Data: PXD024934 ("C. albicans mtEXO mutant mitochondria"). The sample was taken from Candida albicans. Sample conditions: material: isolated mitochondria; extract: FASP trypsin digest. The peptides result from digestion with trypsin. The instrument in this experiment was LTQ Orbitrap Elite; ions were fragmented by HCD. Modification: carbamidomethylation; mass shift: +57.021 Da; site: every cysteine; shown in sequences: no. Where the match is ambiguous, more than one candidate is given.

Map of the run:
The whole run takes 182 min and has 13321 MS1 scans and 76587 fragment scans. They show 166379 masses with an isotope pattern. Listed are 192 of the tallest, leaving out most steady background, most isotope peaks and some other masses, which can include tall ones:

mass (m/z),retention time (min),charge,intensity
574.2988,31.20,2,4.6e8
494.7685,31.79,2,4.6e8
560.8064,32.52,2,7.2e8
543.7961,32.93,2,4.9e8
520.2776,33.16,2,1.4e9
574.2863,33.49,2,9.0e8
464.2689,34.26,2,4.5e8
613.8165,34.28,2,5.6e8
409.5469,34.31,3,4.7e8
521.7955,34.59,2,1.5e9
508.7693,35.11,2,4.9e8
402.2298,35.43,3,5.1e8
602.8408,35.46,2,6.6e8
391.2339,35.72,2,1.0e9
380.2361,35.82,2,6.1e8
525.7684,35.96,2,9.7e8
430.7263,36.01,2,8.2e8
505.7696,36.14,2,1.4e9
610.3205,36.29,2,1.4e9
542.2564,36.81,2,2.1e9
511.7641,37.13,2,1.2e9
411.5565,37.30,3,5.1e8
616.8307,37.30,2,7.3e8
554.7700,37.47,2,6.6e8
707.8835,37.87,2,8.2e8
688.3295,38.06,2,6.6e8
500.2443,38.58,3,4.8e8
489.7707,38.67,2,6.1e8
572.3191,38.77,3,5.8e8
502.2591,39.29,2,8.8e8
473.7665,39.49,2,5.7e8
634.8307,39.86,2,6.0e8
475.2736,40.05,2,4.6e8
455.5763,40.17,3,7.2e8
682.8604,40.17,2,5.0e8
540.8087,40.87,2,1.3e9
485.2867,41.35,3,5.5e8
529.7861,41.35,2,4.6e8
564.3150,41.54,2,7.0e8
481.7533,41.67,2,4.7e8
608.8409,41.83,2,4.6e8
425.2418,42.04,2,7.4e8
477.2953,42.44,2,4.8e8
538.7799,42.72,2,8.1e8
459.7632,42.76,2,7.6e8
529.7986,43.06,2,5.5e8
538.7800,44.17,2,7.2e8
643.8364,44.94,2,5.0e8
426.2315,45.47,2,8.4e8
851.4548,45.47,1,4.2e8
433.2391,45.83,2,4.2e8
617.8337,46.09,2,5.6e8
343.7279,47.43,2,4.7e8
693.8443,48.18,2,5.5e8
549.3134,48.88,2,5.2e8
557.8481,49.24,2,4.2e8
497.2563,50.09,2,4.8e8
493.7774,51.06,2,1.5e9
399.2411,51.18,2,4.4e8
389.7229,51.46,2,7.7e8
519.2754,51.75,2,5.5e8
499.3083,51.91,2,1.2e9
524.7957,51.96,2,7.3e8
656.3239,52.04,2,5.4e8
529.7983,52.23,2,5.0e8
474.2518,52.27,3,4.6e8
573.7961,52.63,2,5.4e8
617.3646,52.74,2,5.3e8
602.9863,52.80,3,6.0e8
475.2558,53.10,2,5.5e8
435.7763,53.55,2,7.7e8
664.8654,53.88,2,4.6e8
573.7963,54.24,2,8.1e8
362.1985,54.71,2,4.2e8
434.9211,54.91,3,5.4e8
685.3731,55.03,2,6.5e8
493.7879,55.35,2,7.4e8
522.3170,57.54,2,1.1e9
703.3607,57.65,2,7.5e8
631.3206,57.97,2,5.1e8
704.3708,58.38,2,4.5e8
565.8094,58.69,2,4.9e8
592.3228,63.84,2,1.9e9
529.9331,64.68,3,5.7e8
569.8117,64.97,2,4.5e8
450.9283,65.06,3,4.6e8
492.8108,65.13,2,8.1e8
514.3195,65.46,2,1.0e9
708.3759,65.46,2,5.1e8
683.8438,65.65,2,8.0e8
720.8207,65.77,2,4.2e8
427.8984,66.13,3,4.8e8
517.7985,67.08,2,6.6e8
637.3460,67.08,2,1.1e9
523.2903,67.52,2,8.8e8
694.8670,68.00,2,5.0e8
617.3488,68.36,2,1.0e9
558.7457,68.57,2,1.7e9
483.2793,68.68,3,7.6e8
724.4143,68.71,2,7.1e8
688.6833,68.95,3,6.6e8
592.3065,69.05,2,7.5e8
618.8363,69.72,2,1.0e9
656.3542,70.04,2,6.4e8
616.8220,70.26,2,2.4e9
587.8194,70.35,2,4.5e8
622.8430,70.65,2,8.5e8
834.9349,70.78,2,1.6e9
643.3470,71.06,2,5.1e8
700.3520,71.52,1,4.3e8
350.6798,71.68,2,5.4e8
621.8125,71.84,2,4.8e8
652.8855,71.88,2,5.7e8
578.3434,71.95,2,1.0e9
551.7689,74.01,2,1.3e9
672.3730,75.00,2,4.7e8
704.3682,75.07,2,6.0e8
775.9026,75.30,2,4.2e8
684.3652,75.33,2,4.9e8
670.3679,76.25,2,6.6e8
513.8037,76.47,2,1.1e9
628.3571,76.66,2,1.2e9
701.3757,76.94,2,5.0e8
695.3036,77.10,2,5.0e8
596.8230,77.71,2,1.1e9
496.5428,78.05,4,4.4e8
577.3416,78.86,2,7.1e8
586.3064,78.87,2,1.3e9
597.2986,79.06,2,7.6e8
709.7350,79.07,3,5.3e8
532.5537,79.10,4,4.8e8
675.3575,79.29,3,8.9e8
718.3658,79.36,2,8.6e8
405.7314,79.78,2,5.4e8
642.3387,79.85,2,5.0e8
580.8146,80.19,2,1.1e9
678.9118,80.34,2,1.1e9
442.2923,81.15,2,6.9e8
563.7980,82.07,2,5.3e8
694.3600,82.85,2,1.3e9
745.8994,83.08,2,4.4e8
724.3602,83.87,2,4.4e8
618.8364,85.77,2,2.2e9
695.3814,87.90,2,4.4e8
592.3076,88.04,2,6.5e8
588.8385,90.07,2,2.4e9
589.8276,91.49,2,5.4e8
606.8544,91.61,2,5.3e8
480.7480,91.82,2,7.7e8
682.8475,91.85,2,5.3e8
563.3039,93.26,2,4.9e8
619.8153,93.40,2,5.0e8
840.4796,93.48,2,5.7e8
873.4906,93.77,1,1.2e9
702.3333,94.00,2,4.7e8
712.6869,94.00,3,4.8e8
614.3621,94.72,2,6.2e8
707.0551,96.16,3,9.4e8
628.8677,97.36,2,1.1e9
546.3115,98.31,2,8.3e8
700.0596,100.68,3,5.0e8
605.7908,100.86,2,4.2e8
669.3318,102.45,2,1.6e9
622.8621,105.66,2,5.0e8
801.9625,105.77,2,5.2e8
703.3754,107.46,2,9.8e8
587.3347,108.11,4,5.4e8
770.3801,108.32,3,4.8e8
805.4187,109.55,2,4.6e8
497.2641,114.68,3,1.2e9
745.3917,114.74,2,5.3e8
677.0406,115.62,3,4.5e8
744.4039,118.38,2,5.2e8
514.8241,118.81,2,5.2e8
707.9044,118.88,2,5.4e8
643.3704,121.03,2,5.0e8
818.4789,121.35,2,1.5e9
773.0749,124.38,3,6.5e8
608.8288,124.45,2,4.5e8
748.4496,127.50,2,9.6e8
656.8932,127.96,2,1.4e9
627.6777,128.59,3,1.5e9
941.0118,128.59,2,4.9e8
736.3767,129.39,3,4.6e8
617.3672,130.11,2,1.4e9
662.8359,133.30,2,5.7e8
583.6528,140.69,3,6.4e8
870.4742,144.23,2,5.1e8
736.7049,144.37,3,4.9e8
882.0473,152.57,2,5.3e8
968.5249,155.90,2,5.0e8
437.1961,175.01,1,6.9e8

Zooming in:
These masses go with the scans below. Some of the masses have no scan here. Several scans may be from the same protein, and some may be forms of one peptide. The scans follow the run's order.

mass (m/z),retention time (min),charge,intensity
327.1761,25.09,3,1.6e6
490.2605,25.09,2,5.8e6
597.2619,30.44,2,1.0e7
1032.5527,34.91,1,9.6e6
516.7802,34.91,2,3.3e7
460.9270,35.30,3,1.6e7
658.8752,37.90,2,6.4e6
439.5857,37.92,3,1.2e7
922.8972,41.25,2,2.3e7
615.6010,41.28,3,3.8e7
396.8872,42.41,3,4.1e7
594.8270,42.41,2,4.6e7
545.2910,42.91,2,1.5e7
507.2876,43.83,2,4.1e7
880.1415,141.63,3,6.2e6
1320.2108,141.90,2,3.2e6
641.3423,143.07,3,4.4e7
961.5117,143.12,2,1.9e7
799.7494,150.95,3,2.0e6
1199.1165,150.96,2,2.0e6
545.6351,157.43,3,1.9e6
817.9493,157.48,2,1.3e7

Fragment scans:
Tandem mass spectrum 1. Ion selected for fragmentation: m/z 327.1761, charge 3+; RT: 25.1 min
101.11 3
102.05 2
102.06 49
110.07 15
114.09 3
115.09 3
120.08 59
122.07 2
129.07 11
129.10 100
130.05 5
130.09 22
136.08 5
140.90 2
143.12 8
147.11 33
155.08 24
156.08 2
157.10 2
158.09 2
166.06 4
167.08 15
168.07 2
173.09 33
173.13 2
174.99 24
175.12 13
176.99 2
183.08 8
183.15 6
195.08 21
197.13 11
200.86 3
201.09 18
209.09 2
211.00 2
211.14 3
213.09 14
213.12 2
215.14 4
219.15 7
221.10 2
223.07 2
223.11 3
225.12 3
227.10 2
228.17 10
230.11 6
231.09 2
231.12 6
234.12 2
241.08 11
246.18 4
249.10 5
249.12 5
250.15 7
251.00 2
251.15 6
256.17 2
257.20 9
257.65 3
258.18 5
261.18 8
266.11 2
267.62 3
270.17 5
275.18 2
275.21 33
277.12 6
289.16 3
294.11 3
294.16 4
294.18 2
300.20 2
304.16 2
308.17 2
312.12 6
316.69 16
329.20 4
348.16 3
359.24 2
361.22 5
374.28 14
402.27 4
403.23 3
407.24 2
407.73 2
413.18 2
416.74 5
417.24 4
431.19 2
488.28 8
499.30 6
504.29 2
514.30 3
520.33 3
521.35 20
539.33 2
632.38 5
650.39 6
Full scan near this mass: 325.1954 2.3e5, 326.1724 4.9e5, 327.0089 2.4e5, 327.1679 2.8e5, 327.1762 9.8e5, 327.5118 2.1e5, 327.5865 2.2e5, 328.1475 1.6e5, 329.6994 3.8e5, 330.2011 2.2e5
Peak annotations: y1 (147.11), y2 (275.21), y3 (374.28), y4 (521.35), y4 2+ (261.18), y5 (650.39), y6 2+ (361.22), y1-H2O (129.10), y1-NH3 (130.09), y2-H2O (257.20), y2-NH3 (258.18), y5-H2O (632.38), y5-H2O 2+ (316.69), y7-H2O 2+ (416.74), b2-H2O (241.08), b3-H2O (312.12), a1 (102.06), internal AEF (348.16), internal EFVK (504.29), K immonium (101.11), F immonium (120.08)
Assignment: EEAEFVKK 99%
Source protein: Obg-like ATPase 1 (YBN5, A0A1D8PDE8)

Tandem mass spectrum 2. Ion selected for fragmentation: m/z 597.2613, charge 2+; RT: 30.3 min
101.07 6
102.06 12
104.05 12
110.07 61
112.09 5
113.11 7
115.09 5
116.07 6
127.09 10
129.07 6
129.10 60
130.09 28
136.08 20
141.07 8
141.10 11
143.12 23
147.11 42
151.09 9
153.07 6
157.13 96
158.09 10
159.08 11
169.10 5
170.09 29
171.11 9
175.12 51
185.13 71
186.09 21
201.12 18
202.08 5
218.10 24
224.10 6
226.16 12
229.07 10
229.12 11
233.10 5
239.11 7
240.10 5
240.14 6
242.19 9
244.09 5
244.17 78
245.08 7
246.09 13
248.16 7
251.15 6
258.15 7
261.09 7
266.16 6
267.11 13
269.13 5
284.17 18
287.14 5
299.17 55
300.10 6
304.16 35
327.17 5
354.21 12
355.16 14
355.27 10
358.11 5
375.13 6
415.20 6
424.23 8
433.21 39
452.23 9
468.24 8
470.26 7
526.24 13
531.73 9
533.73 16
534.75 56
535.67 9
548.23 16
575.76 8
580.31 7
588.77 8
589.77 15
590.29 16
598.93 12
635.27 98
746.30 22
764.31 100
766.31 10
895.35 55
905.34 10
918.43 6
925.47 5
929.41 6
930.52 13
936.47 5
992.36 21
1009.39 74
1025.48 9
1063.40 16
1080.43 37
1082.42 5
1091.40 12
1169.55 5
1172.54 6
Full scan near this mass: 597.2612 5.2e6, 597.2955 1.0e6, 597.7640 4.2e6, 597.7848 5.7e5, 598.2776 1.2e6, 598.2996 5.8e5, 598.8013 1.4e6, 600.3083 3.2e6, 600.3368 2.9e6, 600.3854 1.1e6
Peak annotations: y1 (175.12), y2 (304.16), y3 (433.21), y4 (548.23), y5 (635.27), y6 (764.31), y7 (895.35), y8 (1009.39), y9 (1080.43), b2 (185.13), b3 (299.17), y1-NH3 (158.09), y2-NH3 (287.14), y3-H2O (415.20), y6-H2O (746.30), y8-NH3 (992.36), y9-NH3 (1063.40), a2 (157.13), internal AN (186.09), internal NM-CO (218.10), internal ME-CO (233.10), internal DE (245.08), internal NM (246.09), internal ME (261.09), internal NME (375.13), E immonium (102.06), M immonium (104.05), R-NH3 immonium (112.09)
Assignment: LANMESDEER 99%
Source protein: Obg-like ATPase 1 (YBN5, A0A1D8PDE8)

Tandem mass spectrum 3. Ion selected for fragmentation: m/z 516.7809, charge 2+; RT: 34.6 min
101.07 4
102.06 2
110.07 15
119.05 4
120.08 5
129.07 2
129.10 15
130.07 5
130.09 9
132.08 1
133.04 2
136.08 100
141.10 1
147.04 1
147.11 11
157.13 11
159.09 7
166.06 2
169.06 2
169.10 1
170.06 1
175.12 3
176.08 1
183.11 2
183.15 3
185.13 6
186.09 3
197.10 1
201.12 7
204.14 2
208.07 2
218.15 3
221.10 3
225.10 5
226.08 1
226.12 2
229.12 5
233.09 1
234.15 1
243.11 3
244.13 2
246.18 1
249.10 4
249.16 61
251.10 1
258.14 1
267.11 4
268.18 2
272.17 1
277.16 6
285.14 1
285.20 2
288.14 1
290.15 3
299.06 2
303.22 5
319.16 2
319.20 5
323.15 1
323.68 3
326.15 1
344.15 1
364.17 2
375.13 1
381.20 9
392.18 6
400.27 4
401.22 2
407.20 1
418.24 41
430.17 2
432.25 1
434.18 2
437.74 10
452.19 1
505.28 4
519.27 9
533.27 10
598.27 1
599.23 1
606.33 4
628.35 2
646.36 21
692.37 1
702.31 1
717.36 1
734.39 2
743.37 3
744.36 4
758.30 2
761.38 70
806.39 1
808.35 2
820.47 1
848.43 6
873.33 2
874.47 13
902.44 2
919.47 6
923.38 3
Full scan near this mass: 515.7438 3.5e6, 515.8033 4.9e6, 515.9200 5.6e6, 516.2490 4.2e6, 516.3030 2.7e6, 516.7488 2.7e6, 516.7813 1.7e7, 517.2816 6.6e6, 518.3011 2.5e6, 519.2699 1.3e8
Peak annotations: y1 (147.11), y2 (218.15), y3 (319.20), y4 (505.28), y5 (606.33), y6 (734.39), y7 (848.43), y8 (919.47), b2 (185.13), y1-H2O (129.10), y1-NH3 (130.09), y2-NH3 (201.12), y6-NH3 (717.36), y8-NH3 (902.44), a2 (157.13), Q immonium (101.07), W immonium (159.09)
Assignment: IANQTWTAK 90%
Source protein: Obg-like ATPase 1 (YBN5, A0A1D8PDE8)

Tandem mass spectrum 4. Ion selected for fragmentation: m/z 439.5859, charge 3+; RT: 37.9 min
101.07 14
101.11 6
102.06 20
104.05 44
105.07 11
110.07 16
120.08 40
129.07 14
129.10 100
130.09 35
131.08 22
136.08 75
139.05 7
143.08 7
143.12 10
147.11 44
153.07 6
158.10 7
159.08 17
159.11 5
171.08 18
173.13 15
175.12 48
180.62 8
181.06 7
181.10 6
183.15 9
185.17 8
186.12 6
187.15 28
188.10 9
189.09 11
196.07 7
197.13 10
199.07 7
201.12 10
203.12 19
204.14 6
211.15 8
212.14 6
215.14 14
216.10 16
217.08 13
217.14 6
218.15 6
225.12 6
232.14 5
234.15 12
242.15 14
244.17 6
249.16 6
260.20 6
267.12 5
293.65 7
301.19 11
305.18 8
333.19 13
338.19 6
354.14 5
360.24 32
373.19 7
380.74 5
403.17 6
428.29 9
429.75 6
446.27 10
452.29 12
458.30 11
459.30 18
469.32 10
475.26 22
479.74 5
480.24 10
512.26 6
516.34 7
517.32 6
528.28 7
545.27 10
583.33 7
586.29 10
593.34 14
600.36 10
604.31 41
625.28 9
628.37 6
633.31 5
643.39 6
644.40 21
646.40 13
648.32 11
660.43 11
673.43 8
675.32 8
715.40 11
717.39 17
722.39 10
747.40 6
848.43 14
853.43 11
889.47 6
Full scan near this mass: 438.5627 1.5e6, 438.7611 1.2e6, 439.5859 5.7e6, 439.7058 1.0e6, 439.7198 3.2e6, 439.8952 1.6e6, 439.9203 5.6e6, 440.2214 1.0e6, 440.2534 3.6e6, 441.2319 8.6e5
Peak annotations: y1 (175.12), y3 (360.24), y3 2+ (180.62), y4 (475.26), y5 (604.31), y6 (717.39), y7 (848.43), b4 (469.32), b5 (600.36), y5-H2O (586.29), y5-H2O 2+ (293.65), y8-H2O 2+ (479.74), y8-NH3 2+ (480.24), b2-NH3 (211.15), b4-NH3 (452.29), b5-NH3 (583.33), a1 (101.11), internal IQM (373.19), Q immonium (101.07), E immonium (102.06), M immonium (104.05)
Assignment: KVIQMLEDGKR 99%
Source protein: Obg-like ATPase 1 (YBN5, A0A1D8PDE8)

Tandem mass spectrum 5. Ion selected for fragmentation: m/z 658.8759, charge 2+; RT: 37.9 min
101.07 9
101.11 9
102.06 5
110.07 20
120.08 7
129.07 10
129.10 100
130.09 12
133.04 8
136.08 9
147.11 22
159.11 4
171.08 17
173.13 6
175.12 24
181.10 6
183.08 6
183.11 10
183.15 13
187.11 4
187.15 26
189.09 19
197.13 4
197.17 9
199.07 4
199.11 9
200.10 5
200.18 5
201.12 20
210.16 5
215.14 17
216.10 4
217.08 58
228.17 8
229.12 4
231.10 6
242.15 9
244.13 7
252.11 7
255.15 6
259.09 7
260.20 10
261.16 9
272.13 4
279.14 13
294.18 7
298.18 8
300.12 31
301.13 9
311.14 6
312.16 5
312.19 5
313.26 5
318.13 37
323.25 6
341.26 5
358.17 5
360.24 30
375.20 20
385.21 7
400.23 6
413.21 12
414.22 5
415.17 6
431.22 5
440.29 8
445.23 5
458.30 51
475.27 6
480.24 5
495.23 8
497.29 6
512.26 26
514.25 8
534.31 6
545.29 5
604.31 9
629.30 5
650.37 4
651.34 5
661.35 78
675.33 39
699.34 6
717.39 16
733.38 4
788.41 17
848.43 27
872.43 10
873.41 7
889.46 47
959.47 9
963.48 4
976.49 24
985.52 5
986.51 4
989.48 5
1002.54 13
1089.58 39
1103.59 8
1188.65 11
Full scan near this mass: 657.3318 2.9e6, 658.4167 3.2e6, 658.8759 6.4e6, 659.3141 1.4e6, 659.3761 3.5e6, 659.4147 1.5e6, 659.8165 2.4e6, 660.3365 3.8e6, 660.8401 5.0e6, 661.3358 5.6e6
The same neutral mass as scan 4, in a different charge state and at about the same time. Shared peaks include that scan's y1, y3, y4, y5, y6 and y7.
Peak annotations: y1 (175.12), y3 (360.24), y4 (475.27), y5 (604.31), y6 (717.39), y7 (848.43), y8 (976.49), y9 (1089.58), y9 2+ (545.29), y10 (1188.65), b2 (228.17), b3 (341.26), y8-NH3 (959.47), y8-NH3 2+ (480.24), b2-H2O (210.16), b3-H2O (323.25), a1 (101.11), a2 (200.18), a3 (313.26), Q immonium (101.07), E immonium (102.06)
Assignment: KVIQMLEDGKR 99%
Source protein: Obg-like ATPase 1 (YBN5, A0A1D8PDE8)

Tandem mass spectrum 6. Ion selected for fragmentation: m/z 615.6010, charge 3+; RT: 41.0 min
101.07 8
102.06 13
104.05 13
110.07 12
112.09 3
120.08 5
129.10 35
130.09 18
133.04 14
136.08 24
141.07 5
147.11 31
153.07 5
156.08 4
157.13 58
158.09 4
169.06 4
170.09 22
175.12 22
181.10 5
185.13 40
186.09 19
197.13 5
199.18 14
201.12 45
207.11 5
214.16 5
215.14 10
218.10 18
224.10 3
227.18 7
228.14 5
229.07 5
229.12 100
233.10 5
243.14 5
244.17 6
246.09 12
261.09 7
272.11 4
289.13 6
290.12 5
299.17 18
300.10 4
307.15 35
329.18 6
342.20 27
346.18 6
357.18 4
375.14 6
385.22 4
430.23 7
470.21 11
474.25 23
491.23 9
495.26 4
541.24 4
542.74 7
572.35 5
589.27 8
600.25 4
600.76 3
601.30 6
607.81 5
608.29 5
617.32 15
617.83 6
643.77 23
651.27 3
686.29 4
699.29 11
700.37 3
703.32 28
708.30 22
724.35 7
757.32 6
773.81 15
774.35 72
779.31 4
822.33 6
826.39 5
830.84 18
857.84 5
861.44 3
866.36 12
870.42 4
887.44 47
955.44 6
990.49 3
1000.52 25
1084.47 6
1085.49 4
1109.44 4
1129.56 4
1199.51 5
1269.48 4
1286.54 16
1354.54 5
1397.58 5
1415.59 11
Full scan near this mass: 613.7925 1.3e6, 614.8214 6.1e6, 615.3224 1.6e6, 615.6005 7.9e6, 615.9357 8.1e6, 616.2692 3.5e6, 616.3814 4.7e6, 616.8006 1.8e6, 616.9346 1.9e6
Against scan 2, this peptide measures about 651.27 Da heavier. The peaks in common include that scan's b2 and b3. Moved by the same mass: scan 2's y1 to 826.39 (y6 here), y2 to 955.44 (y7 here), y4 to 1199.51 (y9 here), y5 to 1286.54 (y10 here), y6 to 1415.59 (y11 here).
Peak annotations: y1 (147.11), y2 (307.15), y3 (470.21), y4 (541.24), y6 (826.39), y7 (955.44), y8 2+ (542.74), y9 (1199.51), y9 2+ (600.25), y10 (1286.54), y10 2+ (643.77), y11 (1415.59), y11 2+ (708.30), y12 2+ (773.81), y13 2+ (830.84), y14 2+ (866.36), b2 (185.13), b3 (299.17), y1-H2O (129.10), y1-NH3 (130.09), y2-H2O (289.13), y2-NH3 (290.12), y11-H2O (1397.58), y11-H2O 2+ (699.29), y13-NH3 2+ (822.33), y14-NH3 2+ (857.84), a2 (157.13), internal NME (375.14), E immonium (102.06), M immonium (104.05), R-NH3 immonium (112.09), C(cam) immonium (133.04), Y immonium (136.08)
Assignment: LANMESDEEREAYCK 99%
Source protein: Obg-like ATPase 1 (YBN5, A0A1D8PDE8)
Another precursor seems to contribute: VEIIANDQGNR, charge 2, m/z 614.82; its peaks: y1 (175.12), b2 (229.12), b3 (342.20), y3 (346.18), y4 (474.25), y5 (589.27), y6 (703.32), y7 (774.35), y8 (887.44), y9 (1000.52), y10 (1129.56)

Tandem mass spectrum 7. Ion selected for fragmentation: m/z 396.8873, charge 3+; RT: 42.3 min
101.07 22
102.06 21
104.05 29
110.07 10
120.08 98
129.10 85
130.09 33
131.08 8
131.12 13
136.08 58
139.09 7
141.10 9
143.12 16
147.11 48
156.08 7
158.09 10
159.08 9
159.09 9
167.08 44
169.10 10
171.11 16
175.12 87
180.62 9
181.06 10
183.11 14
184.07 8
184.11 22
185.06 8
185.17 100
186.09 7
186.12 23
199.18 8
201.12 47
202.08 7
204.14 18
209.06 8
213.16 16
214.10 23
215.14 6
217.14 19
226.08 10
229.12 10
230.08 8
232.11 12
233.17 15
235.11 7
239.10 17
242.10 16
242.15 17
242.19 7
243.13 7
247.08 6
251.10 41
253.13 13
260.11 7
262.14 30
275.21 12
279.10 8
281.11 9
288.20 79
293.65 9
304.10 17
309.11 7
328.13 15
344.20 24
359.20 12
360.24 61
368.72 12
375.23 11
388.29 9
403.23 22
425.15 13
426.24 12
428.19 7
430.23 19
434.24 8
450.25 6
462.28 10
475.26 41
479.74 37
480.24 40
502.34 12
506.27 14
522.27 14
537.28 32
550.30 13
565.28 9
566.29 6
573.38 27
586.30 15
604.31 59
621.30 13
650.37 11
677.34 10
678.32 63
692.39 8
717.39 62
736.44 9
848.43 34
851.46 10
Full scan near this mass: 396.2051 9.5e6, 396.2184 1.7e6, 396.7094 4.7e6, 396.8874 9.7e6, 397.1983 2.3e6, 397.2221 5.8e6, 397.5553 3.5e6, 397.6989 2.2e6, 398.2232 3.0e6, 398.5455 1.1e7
Relative to scan 4, the neutral mass is about 128.10 Da lighter. The peaks in common include that scan's y1, y3, y3 2+, y4, y5, y6 and y7.
Peak annotations: y1 (175.12), y3 (360.24), y3 2+ (180.62), y4 (475.26), y5 (604.31), y6 (717.39), y6 2+ (359.20), y7 (848.43), b2 (213.16), y1-NH3 (158.09), y5-H2O (586.30), y5-H2O 2+ (293.65), y8-H2O 2+ (479.74), y8-NH3 2+ (480.24), a2 (185.17), Q immonium (101.07), E immonium (102.06), M immonium (104.05)
Assignment: VIQMLEDGKR 99%
Source protein: Obg-like ATPase 1 (YBN5, A0A1D8PDE8)
Another precursor seems to contribute: LGDMLDK, charge 2, m/z 396.20; its peaks: y1 (147.11), b2 (171.11), y2 (262.14), y3 (375.23), y4 (506.27), y5 (621.30), y6 (678.32)

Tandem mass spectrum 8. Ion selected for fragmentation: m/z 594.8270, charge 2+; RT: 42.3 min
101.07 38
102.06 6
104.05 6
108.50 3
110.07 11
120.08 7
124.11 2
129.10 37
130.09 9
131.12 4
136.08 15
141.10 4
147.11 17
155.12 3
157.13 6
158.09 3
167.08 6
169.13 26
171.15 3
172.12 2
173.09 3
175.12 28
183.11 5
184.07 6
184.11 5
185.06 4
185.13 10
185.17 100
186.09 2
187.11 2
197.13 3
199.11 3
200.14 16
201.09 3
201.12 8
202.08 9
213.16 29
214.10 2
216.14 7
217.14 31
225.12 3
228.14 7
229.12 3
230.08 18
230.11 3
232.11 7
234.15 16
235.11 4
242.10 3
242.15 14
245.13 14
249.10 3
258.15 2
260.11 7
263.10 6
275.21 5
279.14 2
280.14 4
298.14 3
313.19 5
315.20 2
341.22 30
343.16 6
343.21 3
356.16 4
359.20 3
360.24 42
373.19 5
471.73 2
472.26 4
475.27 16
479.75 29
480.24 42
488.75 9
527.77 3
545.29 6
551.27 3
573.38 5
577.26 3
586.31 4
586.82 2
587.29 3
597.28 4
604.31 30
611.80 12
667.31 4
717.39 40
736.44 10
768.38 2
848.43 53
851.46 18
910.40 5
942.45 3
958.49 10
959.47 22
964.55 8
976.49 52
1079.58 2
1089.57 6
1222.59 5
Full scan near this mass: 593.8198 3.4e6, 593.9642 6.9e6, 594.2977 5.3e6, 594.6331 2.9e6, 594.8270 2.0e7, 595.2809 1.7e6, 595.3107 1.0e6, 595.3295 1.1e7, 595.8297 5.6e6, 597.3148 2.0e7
Same neutral mass as scan 7, at another charge and at about the same time. The peaks in common include that scan's b2, y1, y3, y4, y5, y6, y6 2+ and y7.
Peak annotations: y1 (175.12), y3 (360.24), y4 (475.27), y5 (604.31), y6 (717.39), y6 2+ (359.20), y7 (848.43), y8 (976.49), y8 2+ (488.75), y9 (1089.57), y9 2+ (545.29), b2 (213.16), b3 (341.22), b4 (472.26), y1-NH3 (158.09), y3-NH3 (343.21), y8-H2O (958.49), y8-NH3 (959.47), y8-H2O 2+ (479.75), y8-NH3 2+ (480.24), a2 (185.17), p-NH3 2+ (586.31), internal ML-CO (217.14), internal QM-CO (232.11), internal IQ (242.15), internal ML (245.13), internal QM (260.11), internal IQM (373.19), Q immonium (101.07), E immonium (102.06), M immonium (104.05)
Assignment: VIQMLEDGKR 99%
Source protein: Obg-like ATPase 1 (YBN5, A0A1D8PDE8)

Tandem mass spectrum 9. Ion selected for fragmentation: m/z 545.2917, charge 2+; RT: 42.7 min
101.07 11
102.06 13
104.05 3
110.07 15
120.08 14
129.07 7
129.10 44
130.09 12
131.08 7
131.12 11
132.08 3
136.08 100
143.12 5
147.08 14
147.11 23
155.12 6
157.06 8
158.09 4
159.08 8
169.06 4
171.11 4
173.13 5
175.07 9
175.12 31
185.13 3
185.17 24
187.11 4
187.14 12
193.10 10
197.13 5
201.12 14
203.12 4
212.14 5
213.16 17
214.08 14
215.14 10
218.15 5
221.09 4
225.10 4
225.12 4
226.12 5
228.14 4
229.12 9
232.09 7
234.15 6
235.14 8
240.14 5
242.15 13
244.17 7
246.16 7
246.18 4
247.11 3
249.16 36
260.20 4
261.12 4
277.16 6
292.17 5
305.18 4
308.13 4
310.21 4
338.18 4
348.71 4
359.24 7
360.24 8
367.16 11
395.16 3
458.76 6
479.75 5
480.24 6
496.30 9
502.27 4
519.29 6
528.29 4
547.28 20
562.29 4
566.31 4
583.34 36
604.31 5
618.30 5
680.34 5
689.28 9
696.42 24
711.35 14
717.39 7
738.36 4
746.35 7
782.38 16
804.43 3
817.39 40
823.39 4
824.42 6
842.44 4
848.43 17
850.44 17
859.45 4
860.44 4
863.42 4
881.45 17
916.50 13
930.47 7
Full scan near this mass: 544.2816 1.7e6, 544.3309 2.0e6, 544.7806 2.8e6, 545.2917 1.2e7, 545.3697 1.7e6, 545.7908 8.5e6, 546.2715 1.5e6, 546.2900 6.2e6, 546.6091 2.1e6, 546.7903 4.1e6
Relative to scan 8, the neutral mass is about 99.07 Da lighter. The peaks in common include that scan's y1, y3, y5, y6 and y7. Shifted by that mass: that scan's b3 to 242.15 (b2 here).
Peak annotations: y1 (175.12), y3 (360.24), y5 (604.31), y6 (717.39), y7 (848.43), b2 (242.15), y1-NH3 (158.09), y8-H2O 2+ (479.75), b2-NH3 (225.12), Q immonium (101.07), E immonium (102.06), M immonium (104.05)
Assignment: IQMLEDGKR 70%
Source protein: Obg-like ATPase 1 (YBN5, A0A1D8PDE8), if the peptide is right

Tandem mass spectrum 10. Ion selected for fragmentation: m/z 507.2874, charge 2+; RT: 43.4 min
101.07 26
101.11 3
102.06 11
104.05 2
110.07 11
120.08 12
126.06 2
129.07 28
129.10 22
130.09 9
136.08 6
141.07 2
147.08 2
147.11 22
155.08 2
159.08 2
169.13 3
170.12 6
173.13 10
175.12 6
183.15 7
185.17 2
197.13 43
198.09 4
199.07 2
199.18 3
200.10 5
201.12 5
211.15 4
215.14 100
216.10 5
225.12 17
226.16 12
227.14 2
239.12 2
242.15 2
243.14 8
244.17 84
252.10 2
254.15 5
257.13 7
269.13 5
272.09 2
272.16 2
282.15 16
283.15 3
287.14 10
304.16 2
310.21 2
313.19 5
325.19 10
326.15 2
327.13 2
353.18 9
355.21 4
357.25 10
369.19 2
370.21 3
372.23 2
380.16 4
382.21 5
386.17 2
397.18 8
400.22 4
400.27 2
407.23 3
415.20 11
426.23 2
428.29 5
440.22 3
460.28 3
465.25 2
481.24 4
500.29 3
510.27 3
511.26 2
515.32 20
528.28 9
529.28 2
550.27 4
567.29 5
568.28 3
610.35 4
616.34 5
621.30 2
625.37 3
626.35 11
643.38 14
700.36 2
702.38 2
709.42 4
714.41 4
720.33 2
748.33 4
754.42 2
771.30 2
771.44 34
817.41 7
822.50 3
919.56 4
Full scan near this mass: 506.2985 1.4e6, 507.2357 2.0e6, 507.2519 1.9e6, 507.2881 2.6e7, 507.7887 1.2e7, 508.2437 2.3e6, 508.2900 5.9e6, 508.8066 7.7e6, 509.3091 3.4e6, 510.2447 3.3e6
Peak annotations: y1 (147.11), y2 (244.17), y3 (357.25), y4 (428.29), y5 (515.32), y6 (643.38), y7 (714.41), y8 (771.44), b2 (243.14), y1-H2O (129.10), y1-NH3 (130.09), y2-H2O (226.16), y2-NH3 (227.14), y6-H2O (625.37), y6-NH3 (626.35), y6-H2O 2+ (313.19), y8-NH3 (754.42), b2-H2O (225.12), b3-H2O (282.15), b4-H2O (353.18), b5-H2O (481.24), a1 (102.06), a2 (215.14), a3 (272.16), internal GA (129.07), internal SA-H2O (141.07), internal SA (159.08), internal LP-CO (183.15), internal QS-H2O (198.09), internal AQ (200.10), internal LP (211.15), internal QS (216.10), internal IGA (242.15), internal GAQ (257.13), internal AQS-H2O (269.13), internal AQS (287.14), internal IGAQ (370.21), internal QSAL (400.22), Q immonium (101.07), K immonium (101.11)
Assignment: EIGAQSALPK 99%
Source protein: Obg-like ATPase 1 (YBN5, A0A1D8PDE8)

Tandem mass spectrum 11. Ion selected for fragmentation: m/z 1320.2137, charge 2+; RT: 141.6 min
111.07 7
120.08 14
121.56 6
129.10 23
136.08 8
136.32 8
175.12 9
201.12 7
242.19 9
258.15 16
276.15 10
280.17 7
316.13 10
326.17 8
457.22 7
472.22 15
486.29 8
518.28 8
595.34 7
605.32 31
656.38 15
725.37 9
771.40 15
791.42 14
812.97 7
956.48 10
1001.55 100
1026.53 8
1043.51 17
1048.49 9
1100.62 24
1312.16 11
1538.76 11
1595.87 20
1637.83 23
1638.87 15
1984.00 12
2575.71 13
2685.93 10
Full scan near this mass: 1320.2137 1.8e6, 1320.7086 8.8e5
Peak annotations: y2 (276.15), y4 (518.28), y5 (605.32), y7 (791.42), y9 (1001.55), y10 (1100.62), y15 (1595.87), b2 (242.19), b5 (656.38), b6 (771.40), b8 (956.48), b9 (1043.51), b14 (1538.76), b15 (1637.83), y1-H2O (129.10), y2-H2O (258.15), internal LS (201.12), internal EW (316.13), internal WVDA (472.22), internal PGDLIV (595.34)
Assignment: IKEWVDANSPGDLIVPLSVSLEEK with an M+1 precursor 90%
Source protein: Obg-like ATPase 1 (YBN5, A0A1D8PDE8)

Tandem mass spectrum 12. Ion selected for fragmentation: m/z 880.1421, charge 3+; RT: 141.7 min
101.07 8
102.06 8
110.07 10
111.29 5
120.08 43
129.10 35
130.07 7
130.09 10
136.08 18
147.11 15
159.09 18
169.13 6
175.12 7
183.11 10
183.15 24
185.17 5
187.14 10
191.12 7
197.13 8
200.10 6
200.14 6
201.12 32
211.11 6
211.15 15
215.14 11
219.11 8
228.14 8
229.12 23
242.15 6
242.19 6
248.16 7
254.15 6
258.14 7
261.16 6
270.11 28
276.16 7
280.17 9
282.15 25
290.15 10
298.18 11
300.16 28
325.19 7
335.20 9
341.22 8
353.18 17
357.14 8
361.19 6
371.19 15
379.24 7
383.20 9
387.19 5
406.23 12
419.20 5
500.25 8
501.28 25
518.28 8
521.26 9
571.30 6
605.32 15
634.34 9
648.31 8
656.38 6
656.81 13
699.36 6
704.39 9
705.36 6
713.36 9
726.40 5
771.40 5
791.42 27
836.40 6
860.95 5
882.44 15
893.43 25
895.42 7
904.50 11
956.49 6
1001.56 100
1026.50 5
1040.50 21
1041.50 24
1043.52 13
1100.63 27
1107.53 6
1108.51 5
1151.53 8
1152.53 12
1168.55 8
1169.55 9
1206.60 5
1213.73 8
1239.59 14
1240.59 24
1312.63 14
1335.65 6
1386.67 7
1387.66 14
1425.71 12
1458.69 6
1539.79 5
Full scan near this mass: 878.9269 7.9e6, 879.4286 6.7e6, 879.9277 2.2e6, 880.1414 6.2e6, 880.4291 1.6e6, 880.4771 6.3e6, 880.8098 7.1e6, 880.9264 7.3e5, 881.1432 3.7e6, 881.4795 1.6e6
Peak annotations: y1 (147.11), y2 (276.16), y4 (518.28), y5 (605.32), y6 (704.39), y7 (791.42), y8 (904.50), y9 (1001.56), y9 2+ (501.28), y10 (1100.63), b2 (242.19), b5 (656.38), b6 (771.40), b8 (956.49), b9 (1043.52), b12 (1312.63), b12 2+ (656.81), b13 (1425.71), b13 2+ (713.36), y1-H2O (129.10), y1-NH3 (130.09), y3-H2O (387.19), b9-NH3 (1026.50), b12-NH3 2+ (648.31), internal PGD (270.11), internal PLS-H2O (280.17), internal PLS (298.18), internal SPGD (357.14), internal PGDL (383.20), E immonium (102.06), W immonium (159.09)
Assignment: IKEWVDANSPGDLIVPLSVSLEEK 99%
Source protein: Obg-like ATPase 1 (YBN5, A0A1D8PDE8)

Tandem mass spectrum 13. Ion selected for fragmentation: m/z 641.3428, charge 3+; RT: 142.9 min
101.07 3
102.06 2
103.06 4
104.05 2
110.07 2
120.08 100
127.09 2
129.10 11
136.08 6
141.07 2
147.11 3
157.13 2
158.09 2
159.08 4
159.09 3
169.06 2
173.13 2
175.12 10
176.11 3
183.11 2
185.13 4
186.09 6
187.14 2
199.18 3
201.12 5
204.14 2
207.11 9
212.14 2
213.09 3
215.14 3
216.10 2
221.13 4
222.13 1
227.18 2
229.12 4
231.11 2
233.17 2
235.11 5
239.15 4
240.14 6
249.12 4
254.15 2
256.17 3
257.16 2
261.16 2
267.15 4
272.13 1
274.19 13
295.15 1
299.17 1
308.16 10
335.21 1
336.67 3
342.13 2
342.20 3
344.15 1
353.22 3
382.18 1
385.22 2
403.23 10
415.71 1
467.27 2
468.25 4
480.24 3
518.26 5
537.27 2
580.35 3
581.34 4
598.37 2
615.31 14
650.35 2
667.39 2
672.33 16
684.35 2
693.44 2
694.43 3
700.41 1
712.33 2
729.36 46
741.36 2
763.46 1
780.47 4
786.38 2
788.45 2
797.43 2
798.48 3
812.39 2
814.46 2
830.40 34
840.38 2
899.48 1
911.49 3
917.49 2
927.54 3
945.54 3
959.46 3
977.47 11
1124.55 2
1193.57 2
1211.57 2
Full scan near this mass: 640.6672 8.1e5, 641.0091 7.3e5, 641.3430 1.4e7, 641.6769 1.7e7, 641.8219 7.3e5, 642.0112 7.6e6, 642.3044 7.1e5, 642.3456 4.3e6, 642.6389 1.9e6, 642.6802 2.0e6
Peak annotations: y1 (175.12), y2 (274.19), y3 (403.23), y4 (518.26), y5 (615.31), y5 2+ (308.16), y6 (672.33), y6 2+ (336.67), y7 (729.36), y8 (830.40), y8 2+ (415.71), y9 (977.47), y10 (1124.55), y11 (1211.57), b2 (257.16), b7 (798.48), b8 (945.54), y1-NH3 (158.09), y7-NH3 (712.33), y8-H2O (812.39), y9-H2O (959.46), y9-H2O 2+ (480.24), y11-H2O (1193.57), b2-H2O (239.15), b2-NH3 (240.14), b3-NH3 (353.22), b4-H2O (467.27), b4-NH3 (468.25), b5-H2O (580.35), b5-NH3 (581.34), b6-H2O (693.44), b7-H2O (780.47), b8-H2O (927.54), a1 (101.07), internal TG-H2O (141.07), internal TG (159.08), internal IS-CO (173.13), internal IS-H2O (183.11), internal LI-CO (199.18), internal IS (201.12), internal SF-CO (207.11), internal PD (213.09), internal TGG (216.10), internal FT-CO (221.13), internal LI (227.18), internal LD (229.12), internal FT-H2O (231.11), internal SF (235.11), internal FT (249.12), internal FF-CO (267.15), internal FF (295.15), internal LDL (342.20), internal DEV (344.15), internal SFF (382.18), E immonium (102.06), F immonium (120.08)
Assignment: QKLDLISFFTGGPDEVR 99%
Source protein: Obg-like ATPase 1 (YBN5, A0A1D8PDE8)

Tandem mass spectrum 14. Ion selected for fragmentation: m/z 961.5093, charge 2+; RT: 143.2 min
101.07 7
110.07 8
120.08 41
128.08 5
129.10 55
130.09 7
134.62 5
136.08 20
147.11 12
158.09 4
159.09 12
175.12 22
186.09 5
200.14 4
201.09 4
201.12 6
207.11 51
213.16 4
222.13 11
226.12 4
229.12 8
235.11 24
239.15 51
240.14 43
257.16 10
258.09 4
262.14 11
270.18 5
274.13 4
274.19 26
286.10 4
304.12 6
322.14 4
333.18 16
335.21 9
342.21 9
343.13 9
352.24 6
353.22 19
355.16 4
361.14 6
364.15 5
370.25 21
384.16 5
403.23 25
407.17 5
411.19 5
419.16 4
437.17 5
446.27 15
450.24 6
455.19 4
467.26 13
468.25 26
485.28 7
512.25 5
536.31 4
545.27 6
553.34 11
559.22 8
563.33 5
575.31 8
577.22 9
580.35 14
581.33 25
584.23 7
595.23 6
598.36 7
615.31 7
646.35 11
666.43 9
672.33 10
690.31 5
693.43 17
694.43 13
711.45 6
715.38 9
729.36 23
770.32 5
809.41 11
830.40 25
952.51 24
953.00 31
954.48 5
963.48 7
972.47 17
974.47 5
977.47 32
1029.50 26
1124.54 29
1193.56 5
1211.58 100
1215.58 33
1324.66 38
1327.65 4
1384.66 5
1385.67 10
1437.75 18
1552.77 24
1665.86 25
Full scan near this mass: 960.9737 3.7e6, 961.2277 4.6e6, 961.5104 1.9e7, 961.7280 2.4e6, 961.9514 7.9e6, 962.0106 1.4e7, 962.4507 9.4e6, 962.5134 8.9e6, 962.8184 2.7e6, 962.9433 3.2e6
Same neutral mass as scan 13, in a different charge state and at about the same time. The peaks in common include scan 13's y3, y5, y6, y7, y8, y9, y10 and y11.
Peak annotations: y1 (175.12), y2 (274.19), y3 (403.23), y5 (615.31), y6 (672.33), y7 (729.36), y8 (830.40), y9 (977.47), y10 (1124.54), y11 (1211.58), y12 (1324.66), y13 (1437.75), y14 (1552.77), y15 (1665.86), b2 (257.16), b3 (370.25), b4 (485.28), b5 (598.36), y1-NH3 (158.09), y11-H2O (1193.56), b2-H2O (239.15), b2-NH3 (240.14), b3-H2O (352.24), b3-NH3 (353.22), b4-H2O (467.26), b4-NH3 (468.25), b5-H2O (580.35), b5-NH3 (581.33), b6-H2O (693.43), a1 (101.07), p-H2O 2+ (952.51), p-NH3 2+ (953.00), internal IS (201.12), internal LD (229.12), internal LDL (342.21), F immonium (120.08)
Assignment: QKLDLISFFTGGPDEVR 99%
Source protein: Obg-like ATPase 1 (YBN5, A0A1D8PDE8)
Another precursor seems to contribute: SFSDTGIWGYYAEIADK, charge 2, m/z 961.95; its peaks: y1 (147.11), b2 (235.11), y2 (262.14), b3 (322.14), y3 (333.18), b4 (437.17), y4 (446.27), y5 (575.31), y6 (646.35), y7 (809.41), y8 (972.47), y9 (1029.50), y10 (1215.58), y12 (1385.67)

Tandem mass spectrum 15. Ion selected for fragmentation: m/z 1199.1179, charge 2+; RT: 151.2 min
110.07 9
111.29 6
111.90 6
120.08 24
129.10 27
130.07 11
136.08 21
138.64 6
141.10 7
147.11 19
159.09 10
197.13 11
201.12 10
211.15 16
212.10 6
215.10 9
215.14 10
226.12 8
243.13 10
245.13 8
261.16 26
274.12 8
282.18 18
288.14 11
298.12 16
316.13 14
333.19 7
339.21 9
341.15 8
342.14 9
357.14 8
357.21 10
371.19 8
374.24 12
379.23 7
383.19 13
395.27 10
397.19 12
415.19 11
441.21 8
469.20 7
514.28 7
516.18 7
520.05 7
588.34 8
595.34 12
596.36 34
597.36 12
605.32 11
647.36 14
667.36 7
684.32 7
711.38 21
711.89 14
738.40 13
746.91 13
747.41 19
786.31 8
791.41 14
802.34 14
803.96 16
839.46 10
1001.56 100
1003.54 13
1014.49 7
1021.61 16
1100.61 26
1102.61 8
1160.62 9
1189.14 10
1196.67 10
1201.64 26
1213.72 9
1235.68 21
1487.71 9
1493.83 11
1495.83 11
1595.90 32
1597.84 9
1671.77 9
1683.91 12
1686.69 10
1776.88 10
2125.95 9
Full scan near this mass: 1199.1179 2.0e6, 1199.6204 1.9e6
Against scan 12, this peptide measures about 241.18 Da lighter. Shared peaks include scan 12's y1, y5, y7, y9 and y10. Shifted by that mass: that scan's b5 to 415.19 (b3 here), b9 to 802.34 (b7 here).
Peak annotations: y1 (147.11), y5 (605.32), y7 (791.41), y9 (1001.56), y10 (1100.61), y11 (1213.72), y15 (1595.90), b2 (316.13), b3 (415.19), b7 (802.34), y1-H2O (129.10), y11-NH3 (1196.67), b2-H2O (298.12), b3-H2O (397.19), a2 (288.14), internal PGDL (383.19), internal PGDLIV (595.34), W immonium (159.09)
Assignment: EWVDANSPGDLIVPLSVSLEEK 90%
Source protein: Obg-like ATPase 1 (YBN5, A0A1D8PDE8)

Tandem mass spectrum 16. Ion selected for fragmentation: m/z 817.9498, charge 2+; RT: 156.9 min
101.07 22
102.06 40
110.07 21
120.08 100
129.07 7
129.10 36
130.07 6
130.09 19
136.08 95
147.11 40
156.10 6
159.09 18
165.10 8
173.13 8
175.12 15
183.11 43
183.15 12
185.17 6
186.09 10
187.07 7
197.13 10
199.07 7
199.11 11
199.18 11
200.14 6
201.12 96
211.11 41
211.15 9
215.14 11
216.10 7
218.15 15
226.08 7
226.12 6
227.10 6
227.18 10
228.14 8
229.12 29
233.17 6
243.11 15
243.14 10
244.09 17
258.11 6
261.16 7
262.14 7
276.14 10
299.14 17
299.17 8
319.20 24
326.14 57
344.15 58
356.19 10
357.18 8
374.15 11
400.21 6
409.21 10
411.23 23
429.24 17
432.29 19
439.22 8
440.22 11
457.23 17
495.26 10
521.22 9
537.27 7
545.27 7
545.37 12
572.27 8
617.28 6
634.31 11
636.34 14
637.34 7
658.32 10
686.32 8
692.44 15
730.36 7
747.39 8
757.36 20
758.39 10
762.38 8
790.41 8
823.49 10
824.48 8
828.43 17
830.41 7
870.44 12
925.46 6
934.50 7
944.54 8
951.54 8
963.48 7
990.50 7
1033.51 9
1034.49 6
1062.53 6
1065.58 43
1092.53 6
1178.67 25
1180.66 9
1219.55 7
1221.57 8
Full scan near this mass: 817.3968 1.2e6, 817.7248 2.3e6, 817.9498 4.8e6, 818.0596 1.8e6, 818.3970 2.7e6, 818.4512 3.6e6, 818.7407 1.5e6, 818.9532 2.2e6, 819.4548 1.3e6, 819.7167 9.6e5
Peak annotations: y1 (147.11), y2 (218.15), y3 (319.20), y4 (432.29), y5 (545.37), y6 (692.44), y8 (951.54), y9 (1065.58), y10 (1178.67), b2 (229.12), b3 (344.15), b4 (457.23), y1-H2O (129.10), y1-NH3 (130.09), y2-H2O (200.14), b2-H2O (211.11), b3-H2O (326.14), b4-H2O (439.22), a1 (102.06), a2 (201.12), a4 (429.24), internal LT-H2O (197.13), internal II-CO (199.18), internal LT (215.14), internal II (227.18), internal IN (228.14), internal FL-CO (233.17), internal NQ (243.11), internal FL (261.16), internal INQ (356.19), internal NQM (374.15), internal NQMF (521.22), Q immonium (101.07), F immonium (120.08)
Assignment: EVDIINQMFLLTAK 99%
Source protein: Obg-like ATPase 1 (YBN5, A0A1D8PDE8)

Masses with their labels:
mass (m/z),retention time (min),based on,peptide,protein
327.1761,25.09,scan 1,EEAEFVKK,YBN5
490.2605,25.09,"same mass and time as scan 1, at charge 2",EEAEFVKK,YBN5
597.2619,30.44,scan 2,LANMESDEER,YBN5
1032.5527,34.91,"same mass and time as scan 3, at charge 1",IANQTWTAK,YBN5
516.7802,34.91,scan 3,IANQTWTAK,YBN5
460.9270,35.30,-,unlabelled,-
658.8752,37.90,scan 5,KVIQMLEDGKR,YBN5
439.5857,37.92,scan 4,KVIQMLEDGKR,YBN5
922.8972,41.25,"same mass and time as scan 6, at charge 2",LANMESDEEREAYCK,YBN5
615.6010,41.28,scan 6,LANMESDEEREAYCK,YBN5
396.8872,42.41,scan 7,VIQMLEDGKR,YBN5
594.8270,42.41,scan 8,VIQMLEDGKR,YBN5
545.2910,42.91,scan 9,IQMLEDGKR (uncertain),"YBN5, if the peptide is right"
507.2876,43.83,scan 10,EIGAQSALPK,YBN5
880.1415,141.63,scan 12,IKEWVDANSPGDLIVPLSVSLEEK,YBN5
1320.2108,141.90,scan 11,IKEWVDANSPGDLIVPLSVSLEEK with an M+1 precursor,YBN5
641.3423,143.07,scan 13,QKLDLISFFTGGPDEVR,YBN5
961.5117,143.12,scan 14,QKLDLISFFTGGPDEVR,YBN5
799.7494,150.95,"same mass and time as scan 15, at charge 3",EWVDANSPGDLIVPLSVSLEEK,YBN5
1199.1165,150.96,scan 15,EWVDANSPGDLIVPLSVSLEEK,YBN5
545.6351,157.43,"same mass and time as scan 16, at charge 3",EVDIINQMFLLTAK,YBN5
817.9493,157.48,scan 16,EVDIINQMFLLTAK,YBN5

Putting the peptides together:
- Scans 1, 2, 3, 4, 5, 6, 7, 8, 10, 11, 12, 13, 14, 15 and 16: 11 peptides of Obg-like ATPase 1 (YBN5, A0A1D8PDE8). These scans cover residues 185-225, 249-297 and 304-320 of its 396 residues. Scan 9 may belong here too.